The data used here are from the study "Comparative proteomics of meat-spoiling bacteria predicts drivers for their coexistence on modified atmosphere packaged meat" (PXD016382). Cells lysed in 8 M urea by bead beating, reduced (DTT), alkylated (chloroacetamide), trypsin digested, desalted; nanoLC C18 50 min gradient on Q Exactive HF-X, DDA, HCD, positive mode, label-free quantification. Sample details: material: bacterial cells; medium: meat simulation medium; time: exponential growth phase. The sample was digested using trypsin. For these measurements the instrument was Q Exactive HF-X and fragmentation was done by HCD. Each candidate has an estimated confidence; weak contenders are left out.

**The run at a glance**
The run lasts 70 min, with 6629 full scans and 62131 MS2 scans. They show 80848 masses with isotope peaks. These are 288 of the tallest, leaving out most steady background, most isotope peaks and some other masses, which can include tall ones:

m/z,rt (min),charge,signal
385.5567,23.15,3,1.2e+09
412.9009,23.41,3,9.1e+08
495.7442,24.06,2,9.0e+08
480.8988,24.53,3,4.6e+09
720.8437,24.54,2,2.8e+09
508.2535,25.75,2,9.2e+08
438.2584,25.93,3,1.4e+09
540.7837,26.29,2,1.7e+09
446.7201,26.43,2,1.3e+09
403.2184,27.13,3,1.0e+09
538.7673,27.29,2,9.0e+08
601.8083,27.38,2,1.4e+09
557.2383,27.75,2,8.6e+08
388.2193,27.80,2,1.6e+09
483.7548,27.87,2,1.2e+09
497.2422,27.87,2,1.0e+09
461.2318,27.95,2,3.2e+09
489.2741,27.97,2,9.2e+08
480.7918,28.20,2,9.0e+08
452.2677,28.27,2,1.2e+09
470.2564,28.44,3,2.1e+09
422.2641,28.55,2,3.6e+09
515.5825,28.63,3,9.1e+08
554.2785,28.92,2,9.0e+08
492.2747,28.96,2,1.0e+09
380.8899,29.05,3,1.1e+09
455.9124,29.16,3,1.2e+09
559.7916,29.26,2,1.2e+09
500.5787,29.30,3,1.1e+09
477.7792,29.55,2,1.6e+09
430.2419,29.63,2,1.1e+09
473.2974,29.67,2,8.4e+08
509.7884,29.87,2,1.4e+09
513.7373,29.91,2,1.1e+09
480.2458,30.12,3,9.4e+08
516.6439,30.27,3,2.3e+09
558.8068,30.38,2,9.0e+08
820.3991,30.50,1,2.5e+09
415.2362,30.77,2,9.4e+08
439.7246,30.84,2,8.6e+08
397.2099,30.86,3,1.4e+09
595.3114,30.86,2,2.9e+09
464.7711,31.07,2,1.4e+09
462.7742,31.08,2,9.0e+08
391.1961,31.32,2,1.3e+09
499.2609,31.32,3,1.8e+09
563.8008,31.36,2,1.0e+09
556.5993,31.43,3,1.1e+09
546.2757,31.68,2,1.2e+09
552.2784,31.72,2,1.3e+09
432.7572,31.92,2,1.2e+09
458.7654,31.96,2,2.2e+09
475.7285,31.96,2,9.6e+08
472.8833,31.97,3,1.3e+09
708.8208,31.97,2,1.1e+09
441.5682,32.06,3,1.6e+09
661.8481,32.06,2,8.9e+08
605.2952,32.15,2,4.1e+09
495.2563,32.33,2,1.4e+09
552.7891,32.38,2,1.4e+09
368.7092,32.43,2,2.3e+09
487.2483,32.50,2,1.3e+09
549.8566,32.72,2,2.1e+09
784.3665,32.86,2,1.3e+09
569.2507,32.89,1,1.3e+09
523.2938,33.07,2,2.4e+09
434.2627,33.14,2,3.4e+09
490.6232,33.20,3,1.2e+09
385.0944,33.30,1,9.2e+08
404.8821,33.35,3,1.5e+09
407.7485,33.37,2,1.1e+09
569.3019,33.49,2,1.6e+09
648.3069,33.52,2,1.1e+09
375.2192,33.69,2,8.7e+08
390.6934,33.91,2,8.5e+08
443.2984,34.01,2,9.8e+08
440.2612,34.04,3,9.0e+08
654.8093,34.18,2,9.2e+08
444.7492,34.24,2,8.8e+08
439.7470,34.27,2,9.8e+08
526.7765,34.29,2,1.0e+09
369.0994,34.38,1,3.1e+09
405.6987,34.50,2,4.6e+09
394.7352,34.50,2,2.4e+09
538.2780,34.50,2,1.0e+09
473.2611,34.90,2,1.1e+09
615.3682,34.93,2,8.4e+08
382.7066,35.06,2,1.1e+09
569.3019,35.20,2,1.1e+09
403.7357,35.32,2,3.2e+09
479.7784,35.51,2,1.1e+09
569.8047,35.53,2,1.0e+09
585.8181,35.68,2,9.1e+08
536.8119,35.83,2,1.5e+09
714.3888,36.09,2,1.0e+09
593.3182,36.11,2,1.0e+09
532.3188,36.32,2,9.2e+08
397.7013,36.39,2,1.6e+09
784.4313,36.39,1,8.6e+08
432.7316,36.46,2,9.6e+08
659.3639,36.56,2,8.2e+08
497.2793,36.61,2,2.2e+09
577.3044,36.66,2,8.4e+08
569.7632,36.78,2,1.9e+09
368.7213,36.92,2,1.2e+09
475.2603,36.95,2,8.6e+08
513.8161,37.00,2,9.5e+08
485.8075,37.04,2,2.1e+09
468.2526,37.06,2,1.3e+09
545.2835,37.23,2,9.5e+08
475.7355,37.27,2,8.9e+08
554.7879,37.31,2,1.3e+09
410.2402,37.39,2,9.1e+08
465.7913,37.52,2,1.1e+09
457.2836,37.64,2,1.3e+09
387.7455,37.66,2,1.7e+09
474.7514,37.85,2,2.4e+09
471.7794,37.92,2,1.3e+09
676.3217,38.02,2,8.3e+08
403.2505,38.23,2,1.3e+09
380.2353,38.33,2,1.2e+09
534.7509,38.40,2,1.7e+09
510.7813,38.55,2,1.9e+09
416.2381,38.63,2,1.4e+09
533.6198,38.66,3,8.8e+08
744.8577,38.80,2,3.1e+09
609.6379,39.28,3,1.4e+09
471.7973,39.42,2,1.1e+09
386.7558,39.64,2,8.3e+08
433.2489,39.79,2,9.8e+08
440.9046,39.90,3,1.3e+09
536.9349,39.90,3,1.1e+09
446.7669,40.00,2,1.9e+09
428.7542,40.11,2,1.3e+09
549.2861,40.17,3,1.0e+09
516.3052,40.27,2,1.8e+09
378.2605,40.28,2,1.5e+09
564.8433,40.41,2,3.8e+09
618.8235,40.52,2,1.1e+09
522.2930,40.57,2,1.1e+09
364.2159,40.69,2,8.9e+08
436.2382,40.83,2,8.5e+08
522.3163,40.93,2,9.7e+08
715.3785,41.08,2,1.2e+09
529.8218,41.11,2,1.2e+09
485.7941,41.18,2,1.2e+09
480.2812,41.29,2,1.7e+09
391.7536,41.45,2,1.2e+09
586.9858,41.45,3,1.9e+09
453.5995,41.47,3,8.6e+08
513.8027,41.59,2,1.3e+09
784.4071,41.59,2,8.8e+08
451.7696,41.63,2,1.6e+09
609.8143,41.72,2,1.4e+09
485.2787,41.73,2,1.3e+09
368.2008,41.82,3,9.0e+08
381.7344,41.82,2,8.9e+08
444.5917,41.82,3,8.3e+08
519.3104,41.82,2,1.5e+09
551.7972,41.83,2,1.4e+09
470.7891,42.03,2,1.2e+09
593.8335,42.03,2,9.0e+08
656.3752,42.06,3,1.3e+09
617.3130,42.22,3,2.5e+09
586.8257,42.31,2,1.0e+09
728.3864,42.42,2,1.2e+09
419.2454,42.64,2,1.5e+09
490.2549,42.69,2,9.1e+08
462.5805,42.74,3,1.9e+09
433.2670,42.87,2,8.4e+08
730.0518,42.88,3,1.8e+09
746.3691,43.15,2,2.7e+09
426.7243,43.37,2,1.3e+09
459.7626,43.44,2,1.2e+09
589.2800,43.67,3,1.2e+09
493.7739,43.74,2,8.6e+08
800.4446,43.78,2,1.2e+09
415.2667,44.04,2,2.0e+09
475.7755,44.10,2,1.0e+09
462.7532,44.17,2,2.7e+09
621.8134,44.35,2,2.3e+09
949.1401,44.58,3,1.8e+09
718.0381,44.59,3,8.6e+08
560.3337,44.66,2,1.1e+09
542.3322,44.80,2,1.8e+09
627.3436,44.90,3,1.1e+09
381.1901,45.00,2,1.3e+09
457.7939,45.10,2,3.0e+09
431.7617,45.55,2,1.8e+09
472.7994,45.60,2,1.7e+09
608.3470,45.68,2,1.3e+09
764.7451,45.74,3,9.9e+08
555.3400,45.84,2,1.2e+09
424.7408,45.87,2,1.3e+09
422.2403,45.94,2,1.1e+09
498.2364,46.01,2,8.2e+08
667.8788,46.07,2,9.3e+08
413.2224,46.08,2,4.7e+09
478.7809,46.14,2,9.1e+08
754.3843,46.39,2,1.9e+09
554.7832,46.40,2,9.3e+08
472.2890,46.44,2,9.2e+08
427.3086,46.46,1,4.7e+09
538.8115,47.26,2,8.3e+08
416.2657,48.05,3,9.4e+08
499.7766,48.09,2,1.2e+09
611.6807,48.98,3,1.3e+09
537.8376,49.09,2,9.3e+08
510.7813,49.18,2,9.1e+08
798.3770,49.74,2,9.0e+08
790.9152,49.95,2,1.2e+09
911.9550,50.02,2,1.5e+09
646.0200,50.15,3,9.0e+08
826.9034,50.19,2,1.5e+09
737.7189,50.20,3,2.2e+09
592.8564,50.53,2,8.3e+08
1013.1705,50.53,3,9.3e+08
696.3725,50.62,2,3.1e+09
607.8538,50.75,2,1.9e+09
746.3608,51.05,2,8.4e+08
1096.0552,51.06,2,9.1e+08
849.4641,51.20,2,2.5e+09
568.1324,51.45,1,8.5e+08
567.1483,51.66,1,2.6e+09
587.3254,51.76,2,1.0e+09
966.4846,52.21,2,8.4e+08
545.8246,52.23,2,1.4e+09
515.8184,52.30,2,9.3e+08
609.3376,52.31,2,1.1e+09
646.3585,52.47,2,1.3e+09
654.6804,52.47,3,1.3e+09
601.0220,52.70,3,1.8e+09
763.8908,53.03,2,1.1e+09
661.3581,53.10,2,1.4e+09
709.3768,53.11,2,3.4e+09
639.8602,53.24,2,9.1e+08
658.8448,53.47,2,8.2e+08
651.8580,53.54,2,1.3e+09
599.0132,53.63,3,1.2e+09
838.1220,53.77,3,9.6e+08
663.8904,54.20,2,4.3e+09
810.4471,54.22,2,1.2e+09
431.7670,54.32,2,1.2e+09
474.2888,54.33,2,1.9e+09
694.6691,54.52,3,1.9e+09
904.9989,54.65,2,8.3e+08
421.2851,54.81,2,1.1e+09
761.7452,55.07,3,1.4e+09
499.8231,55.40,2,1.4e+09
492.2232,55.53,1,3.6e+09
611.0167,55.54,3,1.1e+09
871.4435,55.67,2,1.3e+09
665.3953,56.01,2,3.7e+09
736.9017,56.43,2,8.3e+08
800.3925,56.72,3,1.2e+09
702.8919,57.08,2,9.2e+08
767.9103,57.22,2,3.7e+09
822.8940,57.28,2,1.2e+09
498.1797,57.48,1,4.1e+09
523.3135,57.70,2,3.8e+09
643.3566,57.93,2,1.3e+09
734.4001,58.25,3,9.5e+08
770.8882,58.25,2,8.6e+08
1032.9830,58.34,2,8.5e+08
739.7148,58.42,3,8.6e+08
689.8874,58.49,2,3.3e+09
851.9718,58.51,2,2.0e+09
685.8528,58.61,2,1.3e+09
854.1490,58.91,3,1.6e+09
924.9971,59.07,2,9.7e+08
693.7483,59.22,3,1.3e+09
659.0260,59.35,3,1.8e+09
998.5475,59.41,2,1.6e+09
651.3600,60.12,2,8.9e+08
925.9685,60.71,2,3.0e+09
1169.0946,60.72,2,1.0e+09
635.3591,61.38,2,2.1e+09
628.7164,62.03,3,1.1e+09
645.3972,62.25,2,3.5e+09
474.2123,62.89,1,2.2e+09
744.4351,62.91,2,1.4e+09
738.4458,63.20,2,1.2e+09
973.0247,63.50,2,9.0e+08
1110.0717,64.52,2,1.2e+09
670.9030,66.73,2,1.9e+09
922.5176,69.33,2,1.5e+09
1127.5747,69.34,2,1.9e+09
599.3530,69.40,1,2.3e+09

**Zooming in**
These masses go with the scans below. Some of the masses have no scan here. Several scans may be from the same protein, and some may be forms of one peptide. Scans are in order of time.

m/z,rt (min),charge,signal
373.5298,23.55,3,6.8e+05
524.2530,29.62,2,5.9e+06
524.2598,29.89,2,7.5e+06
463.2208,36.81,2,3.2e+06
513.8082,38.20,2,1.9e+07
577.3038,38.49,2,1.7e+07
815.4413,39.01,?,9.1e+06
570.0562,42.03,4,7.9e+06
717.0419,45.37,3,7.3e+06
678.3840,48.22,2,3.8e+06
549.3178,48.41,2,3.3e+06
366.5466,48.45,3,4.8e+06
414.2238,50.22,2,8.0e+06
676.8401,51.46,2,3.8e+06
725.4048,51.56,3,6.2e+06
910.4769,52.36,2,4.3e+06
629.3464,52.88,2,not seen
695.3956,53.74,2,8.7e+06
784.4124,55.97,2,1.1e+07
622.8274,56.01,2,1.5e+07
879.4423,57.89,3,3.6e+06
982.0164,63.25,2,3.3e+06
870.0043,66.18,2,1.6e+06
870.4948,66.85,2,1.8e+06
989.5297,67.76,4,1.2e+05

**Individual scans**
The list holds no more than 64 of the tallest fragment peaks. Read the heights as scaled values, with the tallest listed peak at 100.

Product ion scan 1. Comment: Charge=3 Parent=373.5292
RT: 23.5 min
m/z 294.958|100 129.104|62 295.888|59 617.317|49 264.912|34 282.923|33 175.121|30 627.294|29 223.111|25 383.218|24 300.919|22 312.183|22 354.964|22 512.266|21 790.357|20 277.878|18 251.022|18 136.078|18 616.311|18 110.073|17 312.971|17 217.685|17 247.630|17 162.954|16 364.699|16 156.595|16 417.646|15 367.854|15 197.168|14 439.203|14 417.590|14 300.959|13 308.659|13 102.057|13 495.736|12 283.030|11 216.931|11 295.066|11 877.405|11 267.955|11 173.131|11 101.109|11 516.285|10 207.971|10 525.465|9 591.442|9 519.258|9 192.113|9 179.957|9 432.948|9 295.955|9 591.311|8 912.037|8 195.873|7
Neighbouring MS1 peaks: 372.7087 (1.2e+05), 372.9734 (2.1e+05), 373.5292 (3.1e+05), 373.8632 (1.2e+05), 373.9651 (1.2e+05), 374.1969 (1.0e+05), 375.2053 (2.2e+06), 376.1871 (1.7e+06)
Best hit: KLSYDEAHR (0.99)
Fragment annotation: 175.12 y1, 312.18 y2, 156.60 y2 2+, 383.22 y3, 192.11 y3 2+, 512.27 y4, 627.29 y5, 790.36 y6, 877.41 y7, 439.20 y7 2+, 495.74 y8 2+, 247.63 y4-H2O 2+, 101.11 a1, 367.85 parent-NH3 3+, 102.06 imm E, 110.07 imm H, 136.08 imm Y

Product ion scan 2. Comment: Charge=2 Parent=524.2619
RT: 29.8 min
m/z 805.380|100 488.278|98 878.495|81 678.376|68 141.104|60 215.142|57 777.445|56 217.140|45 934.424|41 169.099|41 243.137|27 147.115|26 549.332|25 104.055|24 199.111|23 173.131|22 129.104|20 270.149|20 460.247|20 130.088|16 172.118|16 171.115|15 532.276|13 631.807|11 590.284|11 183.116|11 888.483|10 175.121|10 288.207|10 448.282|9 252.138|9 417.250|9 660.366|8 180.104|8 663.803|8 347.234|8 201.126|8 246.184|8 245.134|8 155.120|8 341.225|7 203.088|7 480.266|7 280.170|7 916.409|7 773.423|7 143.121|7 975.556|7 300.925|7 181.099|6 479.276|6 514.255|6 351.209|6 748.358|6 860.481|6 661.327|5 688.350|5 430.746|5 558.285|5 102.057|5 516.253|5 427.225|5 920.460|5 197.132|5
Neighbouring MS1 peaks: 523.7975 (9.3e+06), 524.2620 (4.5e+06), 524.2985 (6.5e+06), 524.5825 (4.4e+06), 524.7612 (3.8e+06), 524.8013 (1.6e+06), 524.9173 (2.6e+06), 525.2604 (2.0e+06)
Best hit: IEGSEDEIR (0.90)
Fragment annotation: 175.12 y1, 288.21 y2, 417.25 y3, 532.28 y4, 661.33 y5, 748.36 y6, 805.38 y7, 934.42 y8, 243.14 b2, 916.41 y8-H2O, 215.14 a2, 102.06 imm E
Further peaks fit a co-eluting peptide: APTVETTTVK, 2+, precursor 523.80. Ions: 147.12 y1, 169.10 b2, 246.18 y2, 270.15 b3, 347.23 y3, 448.28 y4, 549.33 y5, 678.38 y6, 777.45 y7, 878.50 y8, 975.56 y9

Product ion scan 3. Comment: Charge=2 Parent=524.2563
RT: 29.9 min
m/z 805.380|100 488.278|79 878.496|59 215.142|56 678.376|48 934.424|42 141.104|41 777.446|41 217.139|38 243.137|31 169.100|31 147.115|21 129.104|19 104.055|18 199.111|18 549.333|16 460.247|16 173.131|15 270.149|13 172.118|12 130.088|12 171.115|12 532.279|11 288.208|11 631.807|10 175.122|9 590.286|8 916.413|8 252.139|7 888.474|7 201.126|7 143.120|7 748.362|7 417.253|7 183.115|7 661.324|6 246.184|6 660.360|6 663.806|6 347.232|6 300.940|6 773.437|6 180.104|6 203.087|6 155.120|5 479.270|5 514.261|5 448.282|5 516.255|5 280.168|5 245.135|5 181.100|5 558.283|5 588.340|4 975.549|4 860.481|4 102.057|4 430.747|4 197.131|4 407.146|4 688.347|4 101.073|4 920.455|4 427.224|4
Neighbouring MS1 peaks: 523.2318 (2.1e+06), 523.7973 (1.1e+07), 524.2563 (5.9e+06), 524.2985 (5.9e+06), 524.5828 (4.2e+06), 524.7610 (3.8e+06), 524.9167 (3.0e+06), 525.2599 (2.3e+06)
Same precursor as scan 2 and at about the same time. The peaks in common include scan 2's y1, y2, y3, y4, y5, y6, y7 and y8.
Best hit: IEGSEDEIR (0.90)
Fragment annotation: 175.12 y1, 288.21 y2, 417.25 y3, 532.28 y4, 661.32 y5, 748.36 y6, 805.38 y7, 934.42 y8, 243.14 b2, 916.41 y8-H2O, 215.14 a2, 102.06 imm E
Further peaks fit a co-eluting peptide: APTVETTTVK, 2+, precursor 523.80. Ions: 147.12 y1, 169.10 b2, 246.18 y2, 270.15 b3, 347.23 y3, 448.28 y4, 549.33 y5, 678.38 y6, 777.45 y7, 878.50 y8, 975.55 y9

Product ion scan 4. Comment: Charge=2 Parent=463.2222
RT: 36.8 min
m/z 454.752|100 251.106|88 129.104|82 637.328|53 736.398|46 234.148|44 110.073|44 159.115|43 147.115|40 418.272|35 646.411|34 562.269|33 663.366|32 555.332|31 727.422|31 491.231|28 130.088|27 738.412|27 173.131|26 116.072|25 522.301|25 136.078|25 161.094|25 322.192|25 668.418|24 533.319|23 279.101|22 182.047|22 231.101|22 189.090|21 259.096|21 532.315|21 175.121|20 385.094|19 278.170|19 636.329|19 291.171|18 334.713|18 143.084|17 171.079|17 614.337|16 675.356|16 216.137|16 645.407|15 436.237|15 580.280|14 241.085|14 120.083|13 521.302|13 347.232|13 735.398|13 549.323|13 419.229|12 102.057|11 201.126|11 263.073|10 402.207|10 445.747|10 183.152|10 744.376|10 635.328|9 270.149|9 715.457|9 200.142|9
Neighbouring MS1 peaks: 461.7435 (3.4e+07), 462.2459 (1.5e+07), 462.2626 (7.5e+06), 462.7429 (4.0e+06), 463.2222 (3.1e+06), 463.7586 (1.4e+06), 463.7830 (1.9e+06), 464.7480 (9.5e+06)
Best hit: DM(+15.99)NLNFR (0.90)
Fragment annotation: 175.12 y1, 322.19 y2, 436.24 y3, 549.32 y4, 663.37 y5, 263.07 b2, 120.08 imm F
Further peaks fit a co-eluting peptide: DYLIQSGK, 2+, precursor 462.25. Ions: 147.12 y1, 279.10 b2, 291.17 y3, 419.23 y4, 532.32 y5, 645.41 y6

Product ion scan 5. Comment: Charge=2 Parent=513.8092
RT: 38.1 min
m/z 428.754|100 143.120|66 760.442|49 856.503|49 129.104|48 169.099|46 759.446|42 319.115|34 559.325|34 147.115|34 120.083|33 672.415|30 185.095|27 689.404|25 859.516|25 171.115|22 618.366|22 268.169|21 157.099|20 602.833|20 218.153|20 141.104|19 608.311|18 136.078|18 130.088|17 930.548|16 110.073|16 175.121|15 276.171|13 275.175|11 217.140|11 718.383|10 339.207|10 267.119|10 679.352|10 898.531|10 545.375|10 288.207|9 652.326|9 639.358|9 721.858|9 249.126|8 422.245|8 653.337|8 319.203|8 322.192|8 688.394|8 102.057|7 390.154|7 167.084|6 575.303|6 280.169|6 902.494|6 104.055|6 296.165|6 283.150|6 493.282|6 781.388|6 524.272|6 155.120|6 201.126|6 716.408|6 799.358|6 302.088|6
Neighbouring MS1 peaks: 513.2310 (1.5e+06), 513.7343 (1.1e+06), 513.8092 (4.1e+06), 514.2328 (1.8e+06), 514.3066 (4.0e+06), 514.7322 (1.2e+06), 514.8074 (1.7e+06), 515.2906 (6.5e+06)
Best hit: AVPSLGANVAK (0.99)
Fragment annotation: 147.12 y1, 218.15 y2, 559.33 y6, 280.17 y6 2+, 672.42 y7, 759.45 y8, 856.50 y9, 428.75 y9 2+, 171.12 b2, 268.17 b3, 129.10 y1-H2O, 130.09 y1-NH3, 201.13 y2-NH3, 143.12 a2

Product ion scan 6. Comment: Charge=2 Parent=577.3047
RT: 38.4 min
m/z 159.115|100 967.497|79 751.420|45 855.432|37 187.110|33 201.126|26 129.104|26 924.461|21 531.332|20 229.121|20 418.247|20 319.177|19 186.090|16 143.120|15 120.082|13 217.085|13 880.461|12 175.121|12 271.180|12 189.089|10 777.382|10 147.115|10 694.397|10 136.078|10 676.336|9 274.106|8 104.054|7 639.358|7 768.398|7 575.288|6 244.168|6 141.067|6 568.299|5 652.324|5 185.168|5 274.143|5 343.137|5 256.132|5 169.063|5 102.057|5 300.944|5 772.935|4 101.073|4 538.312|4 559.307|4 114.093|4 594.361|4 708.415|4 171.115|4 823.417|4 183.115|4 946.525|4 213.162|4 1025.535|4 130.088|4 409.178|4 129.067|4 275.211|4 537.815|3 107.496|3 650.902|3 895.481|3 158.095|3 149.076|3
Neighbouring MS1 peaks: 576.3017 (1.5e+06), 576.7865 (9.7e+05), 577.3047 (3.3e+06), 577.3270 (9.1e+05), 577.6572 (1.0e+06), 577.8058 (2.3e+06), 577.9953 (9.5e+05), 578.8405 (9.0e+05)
Best hit: SVSEGYLVGSR (0.99)
Fragment annotation: 175.12 y1, 319.18 y3, 418.25 y4, 531.33 y5, 694.40 y6, 751.42 y7, 880.46 y8, 967.50 y9, 187.11 b2, 274.14 b3, 158.10 y1-NH3, 256.13 b3-H2O, 159.12 a2, 568.30 parent-H2O 2+, 185.17 internal-LV-CO, 189.09 internal-SE-CO, 213.16 internal-LV, 217.09 internal-SE, 274.11 internal-SEG, 102.06 imm E, 136.08 imm Y
Further peaks fit a co-eluting peptide: VEFTTGDVER, 2+, precursor 576.79. Ions: 229.12 b2, 575.29 y5, 676.34 y6, 777.38 y7, 924.46 y8

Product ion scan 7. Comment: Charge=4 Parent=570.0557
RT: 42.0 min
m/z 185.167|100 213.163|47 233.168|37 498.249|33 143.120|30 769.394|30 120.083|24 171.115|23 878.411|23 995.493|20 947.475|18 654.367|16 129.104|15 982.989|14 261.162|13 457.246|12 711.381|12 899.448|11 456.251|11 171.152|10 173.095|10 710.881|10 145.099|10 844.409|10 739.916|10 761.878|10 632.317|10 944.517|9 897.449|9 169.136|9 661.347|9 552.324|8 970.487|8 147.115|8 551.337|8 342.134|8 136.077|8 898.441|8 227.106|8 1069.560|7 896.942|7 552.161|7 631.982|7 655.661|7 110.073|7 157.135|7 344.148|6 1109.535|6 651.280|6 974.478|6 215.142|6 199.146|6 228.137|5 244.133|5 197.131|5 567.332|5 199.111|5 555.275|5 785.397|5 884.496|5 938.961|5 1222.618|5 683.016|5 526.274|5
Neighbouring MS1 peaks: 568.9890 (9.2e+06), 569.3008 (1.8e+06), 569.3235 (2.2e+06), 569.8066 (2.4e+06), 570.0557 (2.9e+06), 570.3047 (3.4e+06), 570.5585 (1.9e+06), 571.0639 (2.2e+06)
Best hit: LVVATGNVHYLNPEDSTYRK at M+1 (0.99)
Fragment annotation: 147.12 y1, 567.33 y4, 654.37 y5, 769.39 y6, 898.44 y7, 995.49 y8, 498.25 y8 2+, 1109.54 y9, 555.28 y9 2+, 1222.62 y10, 761.88 y12 2+, 896.94 y15 2+, 947.48 y16 2+, 631.98 y16 3+, 982.99 y17 2+, 655.66 y17 3+, 213.16 b2, 129.10 y1-H2O, 938.96 y16-NH3 2+, 974.48 y17-NH3 2+, 897.45 b17-NH3 2+, 185.17 a2, 143.12 internal-VA-CO, 145.10 internal-AT-CO, 171.12 internal-VA, 171.15 internal-VV-CO, 173.10 internal-AT, 199.11 internal-PE-CO, 199.15 internal-VV, 227.11 internal-PE, 228.14 internal-LN, 342.13 internal-PED, 110.07 imm H, 136.08 imm Y, 632.32 y16 3+ M+1, 899.45 y7 M+1

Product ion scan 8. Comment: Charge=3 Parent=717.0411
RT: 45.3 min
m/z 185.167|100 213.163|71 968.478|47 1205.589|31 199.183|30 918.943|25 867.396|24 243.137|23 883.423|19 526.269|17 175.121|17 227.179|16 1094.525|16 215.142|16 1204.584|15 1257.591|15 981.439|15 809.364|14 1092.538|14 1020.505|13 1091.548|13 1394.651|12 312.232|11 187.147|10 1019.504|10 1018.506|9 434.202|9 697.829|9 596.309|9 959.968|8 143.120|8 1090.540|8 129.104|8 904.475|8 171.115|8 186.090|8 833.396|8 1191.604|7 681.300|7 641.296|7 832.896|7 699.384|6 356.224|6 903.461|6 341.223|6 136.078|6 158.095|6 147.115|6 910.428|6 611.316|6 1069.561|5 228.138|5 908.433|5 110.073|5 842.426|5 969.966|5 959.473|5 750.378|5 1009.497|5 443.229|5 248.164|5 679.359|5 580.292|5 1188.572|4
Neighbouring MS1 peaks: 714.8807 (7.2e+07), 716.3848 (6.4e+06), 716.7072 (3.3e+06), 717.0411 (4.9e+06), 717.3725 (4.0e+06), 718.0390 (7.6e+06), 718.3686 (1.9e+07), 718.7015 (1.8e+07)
Best hit: LVVATGNVHYLNPEDSTYR at M+1 (0.99)
Fragment annotation: 175.12 y1, 526.27 y4, 641.30 y5, 867.40 y7, 434.20 y7 2+, 981.44 y8, 1094.53 y9, 1257.59 y10, 1394.65 y11, 697.83 y11 2+, 832.90 y14 2+, 883.42 y15 2+, 918.94 y16 2+, 968.48 y17 2+, 213.16 b2, 312.23 b3, 158.10 y1-NH3, 910.43 y16-NH3 2+, 959.47 y17-H2O 2+, 959.97 y17-NH3 2+, 1009.50 y18-NH3 2+, 185.17 a2, 143.12 internal-VA-CO, 171.12 internal-VA, 228.14 internal-LN, 110.07 imm H, 136.08 imm Y, 833.40 y14 2+ M+1

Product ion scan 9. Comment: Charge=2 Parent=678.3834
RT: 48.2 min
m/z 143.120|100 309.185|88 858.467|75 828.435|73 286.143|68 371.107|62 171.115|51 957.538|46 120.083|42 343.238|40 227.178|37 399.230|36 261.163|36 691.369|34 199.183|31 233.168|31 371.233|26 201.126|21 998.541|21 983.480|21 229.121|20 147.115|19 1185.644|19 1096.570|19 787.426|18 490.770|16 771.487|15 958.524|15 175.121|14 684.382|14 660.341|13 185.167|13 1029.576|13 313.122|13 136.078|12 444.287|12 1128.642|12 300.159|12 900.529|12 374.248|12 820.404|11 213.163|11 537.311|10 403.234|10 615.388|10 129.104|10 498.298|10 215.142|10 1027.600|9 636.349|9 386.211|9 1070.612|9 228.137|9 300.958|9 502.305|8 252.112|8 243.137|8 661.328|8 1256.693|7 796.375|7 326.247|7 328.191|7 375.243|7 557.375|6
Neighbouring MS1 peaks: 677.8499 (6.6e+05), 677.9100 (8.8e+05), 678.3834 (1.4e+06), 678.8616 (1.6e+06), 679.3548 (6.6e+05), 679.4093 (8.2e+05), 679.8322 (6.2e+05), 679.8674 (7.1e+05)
Best hit: VADLVADDITPVK (0.99)
Fragment annotation: 147.12 y1, 343.24 y3, 444.29 y4, 557.38 y5, 787.43 y7, 858.47 y8, 957.54 y9, 1070.61 y10, 1185.64 y11, 1256.69 y12, 171.12 b2, 286.14 b3, 399.23 b4, 498.30 b5, 129.10 y1-H2O, 328.19 y6-NH3 2+, 143.12 a2, 371.23 a4, 300.16 internal-ADL
Further peaks fit a co-eluting peptide: LFLYEPSTSTAK, 2+, precursor 678.87. Ions: 261.16 b2, 374.25 b3, 537.31 b4, 691.37 y7, 983.48 y9, 1096.57 y10

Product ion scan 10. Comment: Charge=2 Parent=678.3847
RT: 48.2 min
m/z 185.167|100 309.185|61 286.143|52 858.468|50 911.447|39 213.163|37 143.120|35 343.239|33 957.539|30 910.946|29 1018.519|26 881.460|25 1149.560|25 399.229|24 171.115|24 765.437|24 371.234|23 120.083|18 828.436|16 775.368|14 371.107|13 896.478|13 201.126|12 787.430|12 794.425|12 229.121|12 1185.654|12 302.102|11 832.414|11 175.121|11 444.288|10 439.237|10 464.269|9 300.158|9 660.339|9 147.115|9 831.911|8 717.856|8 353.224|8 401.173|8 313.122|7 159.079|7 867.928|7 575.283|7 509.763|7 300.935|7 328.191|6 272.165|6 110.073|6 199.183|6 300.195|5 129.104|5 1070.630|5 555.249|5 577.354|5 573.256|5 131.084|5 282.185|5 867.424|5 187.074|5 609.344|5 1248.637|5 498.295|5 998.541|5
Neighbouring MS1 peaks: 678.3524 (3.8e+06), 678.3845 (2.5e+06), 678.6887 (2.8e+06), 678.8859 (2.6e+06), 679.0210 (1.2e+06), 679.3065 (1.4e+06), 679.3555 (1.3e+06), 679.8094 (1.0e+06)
The same precursor as scan 9 and at about the same time. Shared peaks include that scan's y1, y3, y4, y7, y8, y9, y10 and y11.
Best hit: VADLVADDITPVK (0.99)
Fragment annotation: 147.12 y1, 343.24 y3, 444.29 y4, 787.43 y7, 858.47 y8, 957.54 y9, 1070.63 y10, 1185.65 y11, 171.12 b2, 286.14 b3, 399.23 b4, 498.30 b5, 129.10 y1-H2O, 328.19 y6-NH3 2+, 143.12 a2, 300.16 internal-ADL, 302.10 internal-ADD, 401.17 internal-VADD
Further peaks fit a co-eluting peptide: LVSAIDDAVMHSGQAVYTR, 3+, precursor 678.35. Ions: 175.12 y1, 213.16 b2, 300.20 b3, 371.23 b4, 439.24 y3, 609.34 y5, 794.43 y7, 881.46 y8, 1018.52 y9, 1149.56 y10, 1248.64 y11

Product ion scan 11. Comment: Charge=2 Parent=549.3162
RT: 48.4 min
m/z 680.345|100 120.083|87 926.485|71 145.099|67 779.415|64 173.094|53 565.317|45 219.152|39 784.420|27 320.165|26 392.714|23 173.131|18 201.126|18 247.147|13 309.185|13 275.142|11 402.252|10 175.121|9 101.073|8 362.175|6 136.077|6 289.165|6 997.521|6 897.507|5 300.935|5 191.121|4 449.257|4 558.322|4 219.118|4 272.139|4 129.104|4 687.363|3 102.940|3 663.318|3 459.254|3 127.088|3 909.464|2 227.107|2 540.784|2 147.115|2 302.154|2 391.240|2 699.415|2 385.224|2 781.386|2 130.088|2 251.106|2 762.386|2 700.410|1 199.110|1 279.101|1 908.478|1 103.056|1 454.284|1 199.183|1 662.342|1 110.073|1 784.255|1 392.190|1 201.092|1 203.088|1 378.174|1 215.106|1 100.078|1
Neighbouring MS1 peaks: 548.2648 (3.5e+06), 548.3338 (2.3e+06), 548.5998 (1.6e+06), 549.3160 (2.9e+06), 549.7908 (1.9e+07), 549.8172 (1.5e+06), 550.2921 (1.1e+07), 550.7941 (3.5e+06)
Best hit: SILPEVHFR (0.99)
Fragment annotation: 175.12 y1, 459.25 y3, 558.32 y4, 687.36 y5, 784.42 y6, 392.71 y6 2+, 897.51 y7, 449.26 y7 2+, 201.13 b2, 173.13 a2, 110.07 imm H, 120.08 imm F
Further peaks fit a co-eluting peptide: TAFVDYLNR, 2+, precursor 549.79. Ions: 173.09 b2, 289.17 y2, 320.17 b3, 402.25 y3, 565.32 y4, 680.35 y5, 779.42 y6, 926.49 y7, 997.52 y8

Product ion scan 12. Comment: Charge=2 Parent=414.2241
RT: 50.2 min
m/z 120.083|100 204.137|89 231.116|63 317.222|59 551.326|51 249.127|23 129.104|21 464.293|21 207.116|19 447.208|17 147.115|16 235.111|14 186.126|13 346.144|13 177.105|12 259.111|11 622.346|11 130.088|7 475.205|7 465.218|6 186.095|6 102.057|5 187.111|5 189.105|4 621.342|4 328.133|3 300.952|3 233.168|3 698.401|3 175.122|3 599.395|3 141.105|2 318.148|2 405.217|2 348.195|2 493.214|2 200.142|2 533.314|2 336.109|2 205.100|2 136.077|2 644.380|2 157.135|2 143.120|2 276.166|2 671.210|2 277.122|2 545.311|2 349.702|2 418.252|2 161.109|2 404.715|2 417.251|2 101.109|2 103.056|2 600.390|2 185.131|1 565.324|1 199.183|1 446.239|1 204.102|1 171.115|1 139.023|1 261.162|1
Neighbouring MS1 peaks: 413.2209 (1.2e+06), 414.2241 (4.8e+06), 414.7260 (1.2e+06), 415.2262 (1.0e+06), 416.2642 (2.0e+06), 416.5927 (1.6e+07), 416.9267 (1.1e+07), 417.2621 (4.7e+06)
Best hit: EFSFLGK (0.99)
Fragment annotation: 147.12 y1, 204.14 y2, 317.22 y3, 464.29 y4, 551.33 y5, 276.17 y5 2+, 698.40 y6, 349.70 y6 2+, 277.12 b2, 129.10 y1-H2O, 130.09 y1-NH3, 186.13 y2-H2O, 187.11 y2-NH3, 533.31 y5-H2O, 259.11 b2-H2O, 346.14 b3-H2O, 493.21 b4-H2O, 102.06 a1, 249.13 a2, 405.22 parent-H2O 2+, 143.12 internal-LG-CO, 171.12 internal-LG, 207.12 internal-FS-CO, 233.17 internal-FL-CO, 235.11 internal-FS, 261.16 internal-FL, 348.20 internal-SFL, 101.11 imm K, 120.08 imm F

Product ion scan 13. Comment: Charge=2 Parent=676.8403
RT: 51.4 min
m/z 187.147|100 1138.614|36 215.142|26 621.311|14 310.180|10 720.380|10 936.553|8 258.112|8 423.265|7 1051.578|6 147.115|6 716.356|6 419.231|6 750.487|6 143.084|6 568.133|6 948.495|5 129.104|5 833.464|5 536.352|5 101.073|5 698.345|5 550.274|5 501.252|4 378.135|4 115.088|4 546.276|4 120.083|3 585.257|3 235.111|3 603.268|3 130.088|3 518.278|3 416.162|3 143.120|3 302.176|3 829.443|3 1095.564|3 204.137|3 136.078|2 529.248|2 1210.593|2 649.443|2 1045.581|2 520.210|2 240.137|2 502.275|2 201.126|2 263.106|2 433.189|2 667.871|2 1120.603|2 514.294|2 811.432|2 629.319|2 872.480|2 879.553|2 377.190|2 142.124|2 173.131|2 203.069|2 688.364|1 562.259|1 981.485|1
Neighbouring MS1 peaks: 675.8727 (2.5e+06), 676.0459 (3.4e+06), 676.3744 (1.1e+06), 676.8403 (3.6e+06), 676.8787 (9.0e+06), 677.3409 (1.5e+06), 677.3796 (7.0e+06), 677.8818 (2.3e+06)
Best hit: AADFDLVAMSQGK (0.99)
Fragment annotation: 147.12 y1, 204.14 y2, 419.23 y4, 550.27 y5, 621.31 y6, 720.38 y7, 833.46 y8, 948.50 y9, 1095.56 y10, 1210.59 y11, 143.08 b2, 258.11 b3, 520.21 b5, 129.10 y1-H2O, 130.09 y1-NH3, 115.09 a2, 378.14 internal-DFD, 101.07 imm Q, 120.08 imm F
Further peaks fit a co-eluting peptide: TLSDGETLLIYK, 2+, precursor 676.88. Ions: 215.14 b2, 302.18 b3, 310.18 y2, 423.27 y3, 536.35 y4, 603.27 b6, 750.49 y6, 936.55 y8, 1051.58 y9, 1138.61 y10

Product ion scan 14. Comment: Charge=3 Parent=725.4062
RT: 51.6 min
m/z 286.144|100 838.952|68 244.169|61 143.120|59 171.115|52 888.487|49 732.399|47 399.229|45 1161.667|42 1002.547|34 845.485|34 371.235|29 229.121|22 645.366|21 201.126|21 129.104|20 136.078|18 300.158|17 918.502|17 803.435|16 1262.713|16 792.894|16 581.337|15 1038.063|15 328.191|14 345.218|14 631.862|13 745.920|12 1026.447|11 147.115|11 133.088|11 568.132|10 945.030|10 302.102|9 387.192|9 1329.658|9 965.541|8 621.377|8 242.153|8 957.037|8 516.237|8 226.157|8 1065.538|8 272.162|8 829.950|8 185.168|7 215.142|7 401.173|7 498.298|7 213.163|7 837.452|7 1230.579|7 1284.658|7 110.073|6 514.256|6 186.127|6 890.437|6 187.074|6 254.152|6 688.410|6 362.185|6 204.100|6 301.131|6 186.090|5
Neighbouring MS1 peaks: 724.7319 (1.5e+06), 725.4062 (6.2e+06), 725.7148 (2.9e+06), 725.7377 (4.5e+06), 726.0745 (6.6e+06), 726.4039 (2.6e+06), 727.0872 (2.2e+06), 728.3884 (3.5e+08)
Compared with scan 10, this peptide measures about 818.44 Da heavier. Shared peaks include that scan's b2, b3, b4, b5 and y1. Moved by the same mass: scan 10's y3 to 1161.67 (y10 here), y4 to 1262.71 (y11 here).
Best hit: VADLVADDITPVKTDLYTPK (0.90)
Fragment annotation: 147.12 y1, 244.17 y2, 345.22 y3, 837.45 y7, 965.54 y8, 1161.67 y10, 581.34 y10 2+, 1262.71 y11, 631.86 y11 2+, 688.41 y12 2+, 745.92 y13 2+, 803.44 y14 2+, 838.95 y15 2+, 888.49 y16 2+, 945.03 y17 2+, 1002.55 y18 2+, 1038.06 y19 2+, 171.12 b2, 286.14 b3, 399.23 b4, 498.30 b5, 129.10 y1-H2O, 226.16 y2-H2O, 328.19 y3-NH3, 829.95 y15-H2O 2+, 143.12 a2, 371.24 a4, 185.17 internal-LV-CO, 187.07 internal-AD, 201.13 internal-DL-CO, 213.16 internal-LV, 215.14 internal-IT, 229.12 internal-DL, 300.16 internal-ADL, 302.10 internal-ADD, 401.17 internal-VADD, 136.08 imm Y

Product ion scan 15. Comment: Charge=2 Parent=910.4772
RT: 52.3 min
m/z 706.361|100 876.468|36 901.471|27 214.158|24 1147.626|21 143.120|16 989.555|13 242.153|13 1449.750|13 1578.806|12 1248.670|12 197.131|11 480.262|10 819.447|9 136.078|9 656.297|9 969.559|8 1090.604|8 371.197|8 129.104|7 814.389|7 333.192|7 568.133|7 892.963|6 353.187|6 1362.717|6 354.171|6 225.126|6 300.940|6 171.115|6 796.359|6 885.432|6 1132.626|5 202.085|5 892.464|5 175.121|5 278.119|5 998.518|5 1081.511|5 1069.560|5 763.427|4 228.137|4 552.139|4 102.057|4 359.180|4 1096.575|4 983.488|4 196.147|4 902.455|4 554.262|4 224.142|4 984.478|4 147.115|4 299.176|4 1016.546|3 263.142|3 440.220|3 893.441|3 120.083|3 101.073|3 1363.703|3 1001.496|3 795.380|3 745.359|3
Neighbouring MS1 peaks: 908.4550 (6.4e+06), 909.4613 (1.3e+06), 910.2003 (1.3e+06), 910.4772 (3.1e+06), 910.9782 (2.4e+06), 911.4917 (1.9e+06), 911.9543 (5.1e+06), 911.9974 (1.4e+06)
Best hit: QIESNTGTLGIPEFGTR (0.99)
Fragment annotation: 175.12 y1, 333.19 y3, 480.26 y4, 706.36 y6, 819.45 y7, 876.47 y8, 989.56 y9, 1090.60 y10, 1147.63 y11, 1248.67 y12, 1362.72 y13, 1449.75 y14, 1578.81 y15, 242.15 b2, 371.20 b3, 1001.50 b10, 224.14 b2-H2O, 225.13 b2-NH3, 353.19 b3-H2O, 354.17 b3-NH3, 440.22 b4-H2O, 554.26 b5-H2O, 656.30 b6-NH3, 983.49 b10-H2O, 984.48 b10-NH3, 1096.58 b11-H2O, 101.07 a1, 214.16 a2, 901.47 parent-H2O 2+, 143.12 internal-LG-CO, 171.12 internal-LG, 202.09 internal-SN, 102.06 imm E, 120.08 imm F

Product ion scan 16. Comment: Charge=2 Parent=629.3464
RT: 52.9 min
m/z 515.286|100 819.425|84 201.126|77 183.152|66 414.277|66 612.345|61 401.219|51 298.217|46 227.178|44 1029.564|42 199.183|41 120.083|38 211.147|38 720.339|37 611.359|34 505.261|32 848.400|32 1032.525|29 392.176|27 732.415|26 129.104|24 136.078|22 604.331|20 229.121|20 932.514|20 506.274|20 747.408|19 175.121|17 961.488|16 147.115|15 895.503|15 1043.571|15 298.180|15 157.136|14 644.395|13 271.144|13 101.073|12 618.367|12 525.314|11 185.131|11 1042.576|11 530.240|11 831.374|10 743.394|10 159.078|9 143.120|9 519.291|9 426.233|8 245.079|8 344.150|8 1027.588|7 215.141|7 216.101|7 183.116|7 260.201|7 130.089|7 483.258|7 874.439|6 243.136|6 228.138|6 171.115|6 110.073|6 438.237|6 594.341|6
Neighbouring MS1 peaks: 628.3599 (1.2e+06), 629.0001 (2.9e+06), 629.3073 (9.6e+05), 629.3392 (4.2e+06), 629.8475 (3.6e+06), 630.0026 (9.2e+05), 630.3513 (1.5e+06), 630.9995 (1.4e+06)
Best hit: DIPLSQVIGC(+57.02)R (0.99)
Fragment annotation: 175.12 y1, 392.18 y3, 505.26 y4, 604.33 y5, 819.43 y7, 932.51 y8, 1029.56 y9, 515.29 y9 2+, 229.12 b2, 201.13 a2, 298.18 a3, 101.07 imm Q

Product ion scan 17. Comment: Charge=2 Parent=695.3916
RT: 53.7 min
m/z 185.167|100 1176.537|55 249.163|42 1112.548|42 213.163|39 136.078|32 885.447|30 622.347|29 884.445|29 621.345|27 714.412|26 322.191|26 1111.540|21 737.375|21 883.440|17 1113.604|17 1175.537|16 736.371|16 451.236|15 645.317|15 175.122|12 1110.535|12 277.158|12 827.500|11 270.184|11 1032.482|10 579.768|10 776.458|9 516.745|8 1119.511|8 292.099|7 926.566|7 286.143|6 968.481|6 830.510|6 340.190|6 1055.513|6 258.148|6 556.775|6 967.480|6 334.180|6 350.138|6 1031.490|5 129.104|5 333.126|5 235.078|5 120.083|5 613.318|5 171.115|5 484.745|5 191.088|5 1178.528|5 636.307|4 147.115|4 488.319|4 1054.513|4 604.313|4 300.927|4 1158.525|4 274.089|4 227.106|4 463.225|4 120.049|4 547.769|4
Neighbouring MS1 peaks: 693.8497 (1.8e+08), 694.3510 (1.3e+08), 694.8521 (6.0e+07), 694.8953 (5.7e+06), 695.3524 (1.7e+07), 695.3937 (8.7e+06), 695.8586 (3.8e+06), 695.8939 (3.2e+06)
Best hit: LYGEVLPEIVEK at M+1 (0.85); or something unlisted (0.15)
Fragment annotation: 147.12 y1, 488.32 y4, 714.41 y6, 827.50 y7, 926.57 y8, 277.16 b2, 334.18 b3, 463.23 b4, 129.10 y1-H2O, 258.15 y2-H2O, 249.16 a2, 286.14 internal-GEV, 340.19 internal-LPE, 350.14 internal-YGE, 136.08 imm Y

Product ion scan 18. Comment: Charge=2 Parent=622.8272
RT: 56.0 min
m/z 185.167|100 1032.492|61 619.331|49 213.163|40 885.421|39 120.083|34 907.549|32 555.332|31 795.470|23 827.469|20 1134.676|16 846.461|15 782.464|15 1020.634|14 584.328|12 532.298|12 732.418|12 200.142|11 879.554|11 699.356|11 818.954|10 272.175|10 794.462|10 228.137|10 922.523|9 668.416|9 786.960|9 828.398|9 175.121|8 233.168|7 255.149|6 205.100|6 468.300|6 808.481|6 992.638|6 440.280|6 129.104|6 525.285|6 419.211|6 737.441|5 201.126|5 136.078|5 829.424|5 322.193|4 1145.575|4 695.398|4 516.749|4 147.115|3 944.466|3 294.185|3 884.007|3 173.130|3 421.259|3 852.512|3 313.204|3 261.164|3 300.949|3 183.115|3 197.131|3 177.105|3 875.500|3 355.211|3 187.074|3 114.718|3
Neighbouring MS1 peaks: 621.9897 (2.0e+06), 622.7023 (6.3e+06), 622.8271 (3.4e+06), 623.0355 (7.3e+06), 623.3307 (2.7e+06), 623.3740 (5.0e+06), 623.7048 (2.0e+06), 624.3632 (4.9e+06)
Best hit: VLFGEDYVFR (0.95)
Fragment annotation: 175.12 y1, 322.19 y2, 421.26 y3, 584.33 y4, 699.36 y5, 828.40 y6, 885.42 y7, 1032.49 y8, 516.75 y8 2+, 1145.58 y9, 213.16 b2, 185.17 a2, 177.11 internal-FG-CO, 187.07 internal-GE, 205.10 internal-FG, 233.17 internal-LF-CO, 261.16 internal-LF, 120.08 imm F, 136.08 imm Y

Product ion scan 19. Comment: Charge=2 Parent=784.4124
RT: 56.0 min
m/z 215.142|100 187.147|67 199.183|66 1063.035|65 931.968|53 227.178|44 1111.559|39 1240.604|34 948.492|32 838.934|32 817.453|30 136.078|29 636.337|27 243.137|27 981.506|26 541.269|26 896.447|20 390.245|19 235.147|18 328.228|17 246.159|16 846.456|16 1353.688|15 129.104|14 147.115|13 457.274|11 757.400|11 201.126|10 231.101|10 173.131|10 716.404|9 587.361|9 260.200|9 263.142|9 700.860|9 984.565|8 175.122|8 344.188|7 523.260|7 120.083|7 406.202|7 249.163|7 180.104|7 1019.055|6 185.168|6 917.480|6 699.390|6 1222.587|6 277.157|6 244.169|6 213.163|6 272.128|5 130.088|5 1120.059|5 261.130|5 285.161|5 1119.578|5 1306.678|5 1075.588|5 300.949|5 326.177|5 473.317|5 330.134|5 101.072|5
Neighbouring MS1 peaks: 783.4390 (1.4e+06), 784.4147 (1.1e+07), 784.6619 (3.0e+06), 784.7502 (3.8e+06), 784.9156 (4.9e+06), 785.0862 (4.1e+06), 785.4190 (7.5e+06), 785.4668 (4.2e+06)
Best hit: TLIEYMTENNVLK (0.90)
Fragment annotation: 147.12 y1, 260.20 y2, 473.32 y4, 587.36 y5, 716.40 y6, 817.45 y7, 948.49 y8, 1111.56 y9, 1240.60 y10, 1353.69 y11, 215.14 b2, 328.23 b3, 457.27 b4, 129.10 y1-H2O, 130.09 y1-NH3, 1222.59 y10-H2O, 187.15 a2, 406.20 internal-IEY, 136.08 imm Y

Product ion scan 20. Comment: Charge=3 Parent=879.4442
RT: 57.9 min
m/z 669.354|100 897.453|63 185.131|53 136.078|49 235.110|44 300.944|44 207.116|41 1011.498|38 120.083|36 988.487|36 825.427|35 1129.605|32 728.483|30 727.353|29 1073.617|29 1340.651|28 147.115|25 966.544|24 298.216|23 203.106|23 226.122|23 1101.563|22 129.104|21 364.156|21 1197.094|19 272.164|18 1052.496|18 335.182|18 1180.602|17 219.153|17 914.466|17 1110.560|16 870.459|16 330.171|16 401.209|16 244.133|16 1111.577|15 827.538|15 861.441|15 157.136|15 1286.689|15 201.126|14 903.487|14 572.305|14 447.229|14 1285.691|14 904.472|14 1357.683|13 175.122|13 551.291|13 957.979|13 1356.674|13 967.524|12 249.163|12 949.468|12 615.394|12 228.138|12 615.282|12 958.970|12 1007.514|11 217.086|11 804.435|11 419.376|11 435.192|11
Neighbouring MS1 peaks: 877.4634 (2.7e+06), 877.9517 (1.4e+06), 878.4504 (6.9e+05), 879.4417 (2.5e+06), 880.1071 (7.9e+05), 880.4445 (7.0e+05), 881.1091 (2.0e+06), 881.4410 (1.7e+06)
Best hit: GSVGSSFVATMTGITEVNPMPPHYR at M+1 (0.90)
Fragment annotation: 175.12 y1, 572.31 y4, 669.35 y5, 335.18 y5 2+, 897.45 y7, 1011.50 y8, 1110.56 y9, 1340.65 y11, 957.98 y17 2+, 1007.51 y18 2+, 244.13 b3, 949.47 y17-NH3 2+, 226.12 b3-H2O, 272.16 internal-VAT, 330.17 internal-TEV, 401.21 internal-GITE, 120.08 imm F, 136.08 imm Y

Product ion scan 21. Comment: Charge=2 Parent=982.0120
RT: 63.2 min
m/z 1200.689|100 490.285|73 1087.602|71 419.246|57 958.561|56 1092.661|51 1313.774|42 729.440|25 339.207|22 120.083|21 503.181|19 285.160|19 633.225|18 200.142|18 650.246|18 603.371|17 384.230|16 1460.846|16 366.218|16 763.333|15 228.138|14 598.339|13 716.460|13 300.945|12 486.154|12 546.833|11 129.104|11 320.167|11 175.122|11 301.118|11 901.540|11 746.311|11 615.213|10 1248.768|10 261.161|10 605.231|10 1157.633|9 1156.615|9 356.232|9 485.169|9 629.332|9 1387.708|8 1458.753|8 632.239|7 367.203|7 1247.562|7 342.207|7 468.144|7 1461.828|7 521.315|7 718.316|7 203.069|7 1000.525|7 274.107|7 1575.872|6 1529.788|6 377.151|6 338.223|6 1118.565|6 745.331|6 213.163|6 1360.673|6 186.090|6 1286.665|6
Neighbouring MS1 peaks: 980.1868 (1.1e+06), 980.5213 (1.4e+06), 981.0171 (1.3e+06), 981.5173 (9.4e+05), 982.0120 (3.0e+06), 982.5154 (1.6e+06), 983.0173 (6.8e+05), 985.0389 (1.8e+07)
Best hit: SDANDFIIEGNALIAPFR (0.99)
Fragment annotation: 175.12 y1, 419.25 y3, 490.29 y4, 603.37 y5, 716.46 y6, 901.54 y8, 958.56 y9, 1087.60 y10, 1200.69 y11, 1313.77 y12, 1460.85 y13, 1575.87 y14, 203.07 b2, 274.11 b3, 503.18 b5, 650.25 b6, 763.33 b7, 1247.56 b12, 485.17 b5-H2O, 486.15 b5-NH3, 632.24 b6-H2O, 633.23 b6-NH3, 745.33 b7-H2O, 746.31 b7-NH3, 186.09 internal-AN, 261.16 internal-FI, 301.12 internal-DAN, 377.15 internal-NDF, 120.08 imm F

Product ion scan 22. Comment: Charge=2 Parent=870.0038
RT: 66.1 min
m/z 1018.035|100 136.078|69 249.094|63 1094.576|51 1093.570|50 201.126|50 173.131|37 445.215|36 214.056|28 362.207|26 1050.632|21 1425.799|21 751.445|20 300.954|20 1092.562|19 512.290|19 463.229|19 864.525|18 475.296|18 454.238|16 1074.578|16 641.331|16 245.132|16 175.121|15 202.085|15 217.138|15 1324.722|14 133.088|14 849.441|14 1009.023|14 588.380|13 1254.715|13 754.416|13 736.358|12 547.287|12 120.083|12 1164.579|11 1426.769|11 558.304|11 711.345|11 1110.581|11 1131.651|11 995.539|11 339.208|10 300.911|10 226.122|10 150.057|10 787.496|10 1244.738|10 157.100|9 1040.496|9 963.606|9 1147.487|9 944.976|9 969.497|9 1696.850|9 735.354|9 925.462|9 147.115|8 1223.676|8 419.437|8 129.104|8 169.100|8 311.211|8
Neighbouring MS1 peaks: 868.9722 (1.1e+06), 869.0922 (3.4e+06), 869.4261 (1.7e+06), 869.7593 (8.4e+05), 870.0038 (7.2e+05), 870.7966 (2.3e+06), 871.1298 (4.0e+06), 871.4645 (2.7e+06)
Best hit: SIIGNGFSVIYLISQK (0.99)
Fragment annotation: 147.12 y1, 362.21 y3, 475.30 y4, 588.38 y5, 751.45 y6, 864.53 y7, 963.61 y8, 1050.63 y9, 1254.72 y11, 1425.80 y13, 201.13 b2, 129.10 y1-H2O, 173.13 a2, 120.08 imm F, 136.08 imm Y

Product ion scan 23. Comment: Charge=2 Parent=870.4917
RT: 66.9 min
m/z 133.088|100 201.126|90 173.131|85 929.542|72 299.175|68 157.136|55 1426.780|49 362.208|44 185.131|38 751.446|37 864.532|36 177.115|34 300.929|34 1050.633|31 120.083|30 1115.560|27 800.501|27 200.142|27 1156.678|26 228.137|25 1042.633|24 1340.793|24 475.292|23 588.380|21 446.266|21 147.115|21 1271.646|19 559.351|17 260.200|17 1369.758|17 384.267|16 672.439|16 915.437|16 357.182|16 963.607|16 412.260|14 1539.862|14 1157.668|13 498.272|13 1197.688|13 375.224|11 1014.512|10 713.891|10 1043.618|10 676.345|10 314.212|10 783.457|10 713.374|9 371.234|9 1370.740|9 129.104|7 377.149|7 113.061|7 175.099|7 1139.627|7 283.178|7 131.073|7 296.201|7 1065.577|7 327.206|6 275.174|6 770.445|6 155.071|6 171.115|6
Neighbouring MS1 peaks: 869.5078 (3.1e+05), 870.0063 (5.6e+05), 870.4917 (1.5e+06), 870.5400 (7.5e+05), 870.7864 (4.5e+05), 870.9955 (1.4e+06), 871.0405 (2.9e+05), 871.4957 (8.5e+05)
Compared with scan 22, this peptide measures about 0.98 Da heavier. The peaks in common include scan 22's y1, y3, y4, y5, y6, y7, y8 and y9. Moved by the same mass: scan 22's y13 to 1426.78.
Best hit: SIIGN(+0.98)GFSVIYLISQK (0.98)
Fragment annotation: 147.12 y1, 275.17 y2, 362.21 y3, 475.29 y4, 588.38 y5, 751.45 y6, 864.53 y7, 963.61 y8, 1050.63 y9, 1369.76 y12, 1426.78 y13, 713.89 y13 2+, 1539.86 y14, 201.13 b2, 314.21 b3, 371.23 b4, 129.10 y1-H2O, 296.20 b3-H2O, 173.13 a2, 377.15 internal-GN(+0.98)GF, 120.08 imm F

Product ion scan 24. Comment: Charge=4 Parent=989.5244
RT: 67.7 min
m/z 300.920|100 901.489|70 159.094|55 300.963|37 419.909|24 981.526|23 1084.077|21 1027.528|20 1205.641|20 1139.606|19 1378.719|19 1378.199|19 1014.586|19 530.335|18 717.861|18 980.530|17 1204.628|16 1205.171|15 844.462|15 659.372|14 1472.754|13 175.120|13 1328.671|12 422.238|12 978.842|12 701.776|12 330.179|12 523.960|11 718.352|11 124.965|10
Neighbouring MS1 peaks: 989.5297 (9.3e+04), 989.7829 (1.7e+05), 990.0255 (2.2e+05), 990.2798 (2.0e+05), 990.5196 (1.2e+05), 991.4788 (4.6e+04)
Best hit: GMLEQTKPTTFAELLQISGLSHGTDVWLGNAEELIR (0.90)
Fragment annotation: 175.12 y1, 530.34 y4, 659.37 y5, 844.46 y7, 901.49 y8, 1014.59 y9, 1027.53 y19 2+, 1084.08 y20 2+, 1204.63 y22 2+, 717.86 b13 2+, 1328.67 b25 2+, 1378.20 b26 2+, 1139.61 y21-NH3 2+, 159.09 imm W

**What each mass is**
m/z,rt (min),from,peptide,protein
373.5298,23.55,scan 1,KLSYDEAHR,polC
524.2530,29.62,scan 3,IEGSEDEIR,polC
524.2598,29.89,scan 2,IEGSEDEIR,polC
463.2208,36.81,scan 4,DM(+15.99)NLNFR,polC
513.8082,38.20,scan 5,AVPSLGANVAK,polC
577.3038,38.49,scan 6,SVSEGYLVGSR,polC
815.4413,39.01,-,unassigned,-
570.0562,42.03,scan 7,LVVATGNVHYLNPEDSTYRK at M+1,polC
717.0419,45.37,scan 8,LVVATGNVHYLNPEDSTYR at M+1,polC
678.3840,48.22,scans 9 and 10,VADLVADDITPVK,polC
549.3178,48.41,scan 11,SILPEVHFR,polC
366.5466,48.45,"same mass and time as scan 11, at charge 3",SILPEVHFR,polC
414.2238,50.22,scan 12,EFSFLGK,polC
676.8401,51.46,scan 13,AADFDLVAMSQGK,polC
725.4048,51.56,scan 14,VADLVADDITPVKTDLYTPK,polC
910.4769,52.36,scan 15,QIESNTGTLGIPEFGTR,polC
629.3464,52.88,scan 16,DIPLSQVIGC(+57.02)R,polC
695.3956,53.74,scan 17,LYGEVLPEIVEK at M+1,polC
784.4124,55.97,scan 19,TLIEYMTENNVLK,polC
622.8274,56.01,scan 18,VLFGEDYVFR,polC
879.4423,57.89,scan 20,GSVGSSFVATMTGITEVNPMPPHYR at M+1,polC
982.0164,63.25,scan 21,SDANDFIIEGNALIAPFR,polC
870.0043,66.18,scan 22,SIIGNGFSVIYLISQK,polC
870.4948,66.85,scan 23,SIIGN(+0.98)GFSVIYLISQK,polC
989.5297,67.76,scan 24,GMLEQTKPTTFAELLQISGLSHGTDVWLGNAEELIR,polC

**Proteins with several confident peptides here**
- Scans 1, 2, 3, 4, 5, 6, 7, 8, 9, 10, 11, 12, 13, 14, 15, 16, 17, 18, 19, 20, 21, 22, 23 and 24: 21 peptides of DNA polymerase III PolC-type (polC, A0AAW9JNV0). These scans cover residues 738-757, 772-780, 788-794, 808-857, 865-880, 885-920, 994-1003, 1025-1031, 1147-1163, 1167-1202, 1205-1215, 1308-1320, 1369-1397 and 1423-1435 of its 1449 residues.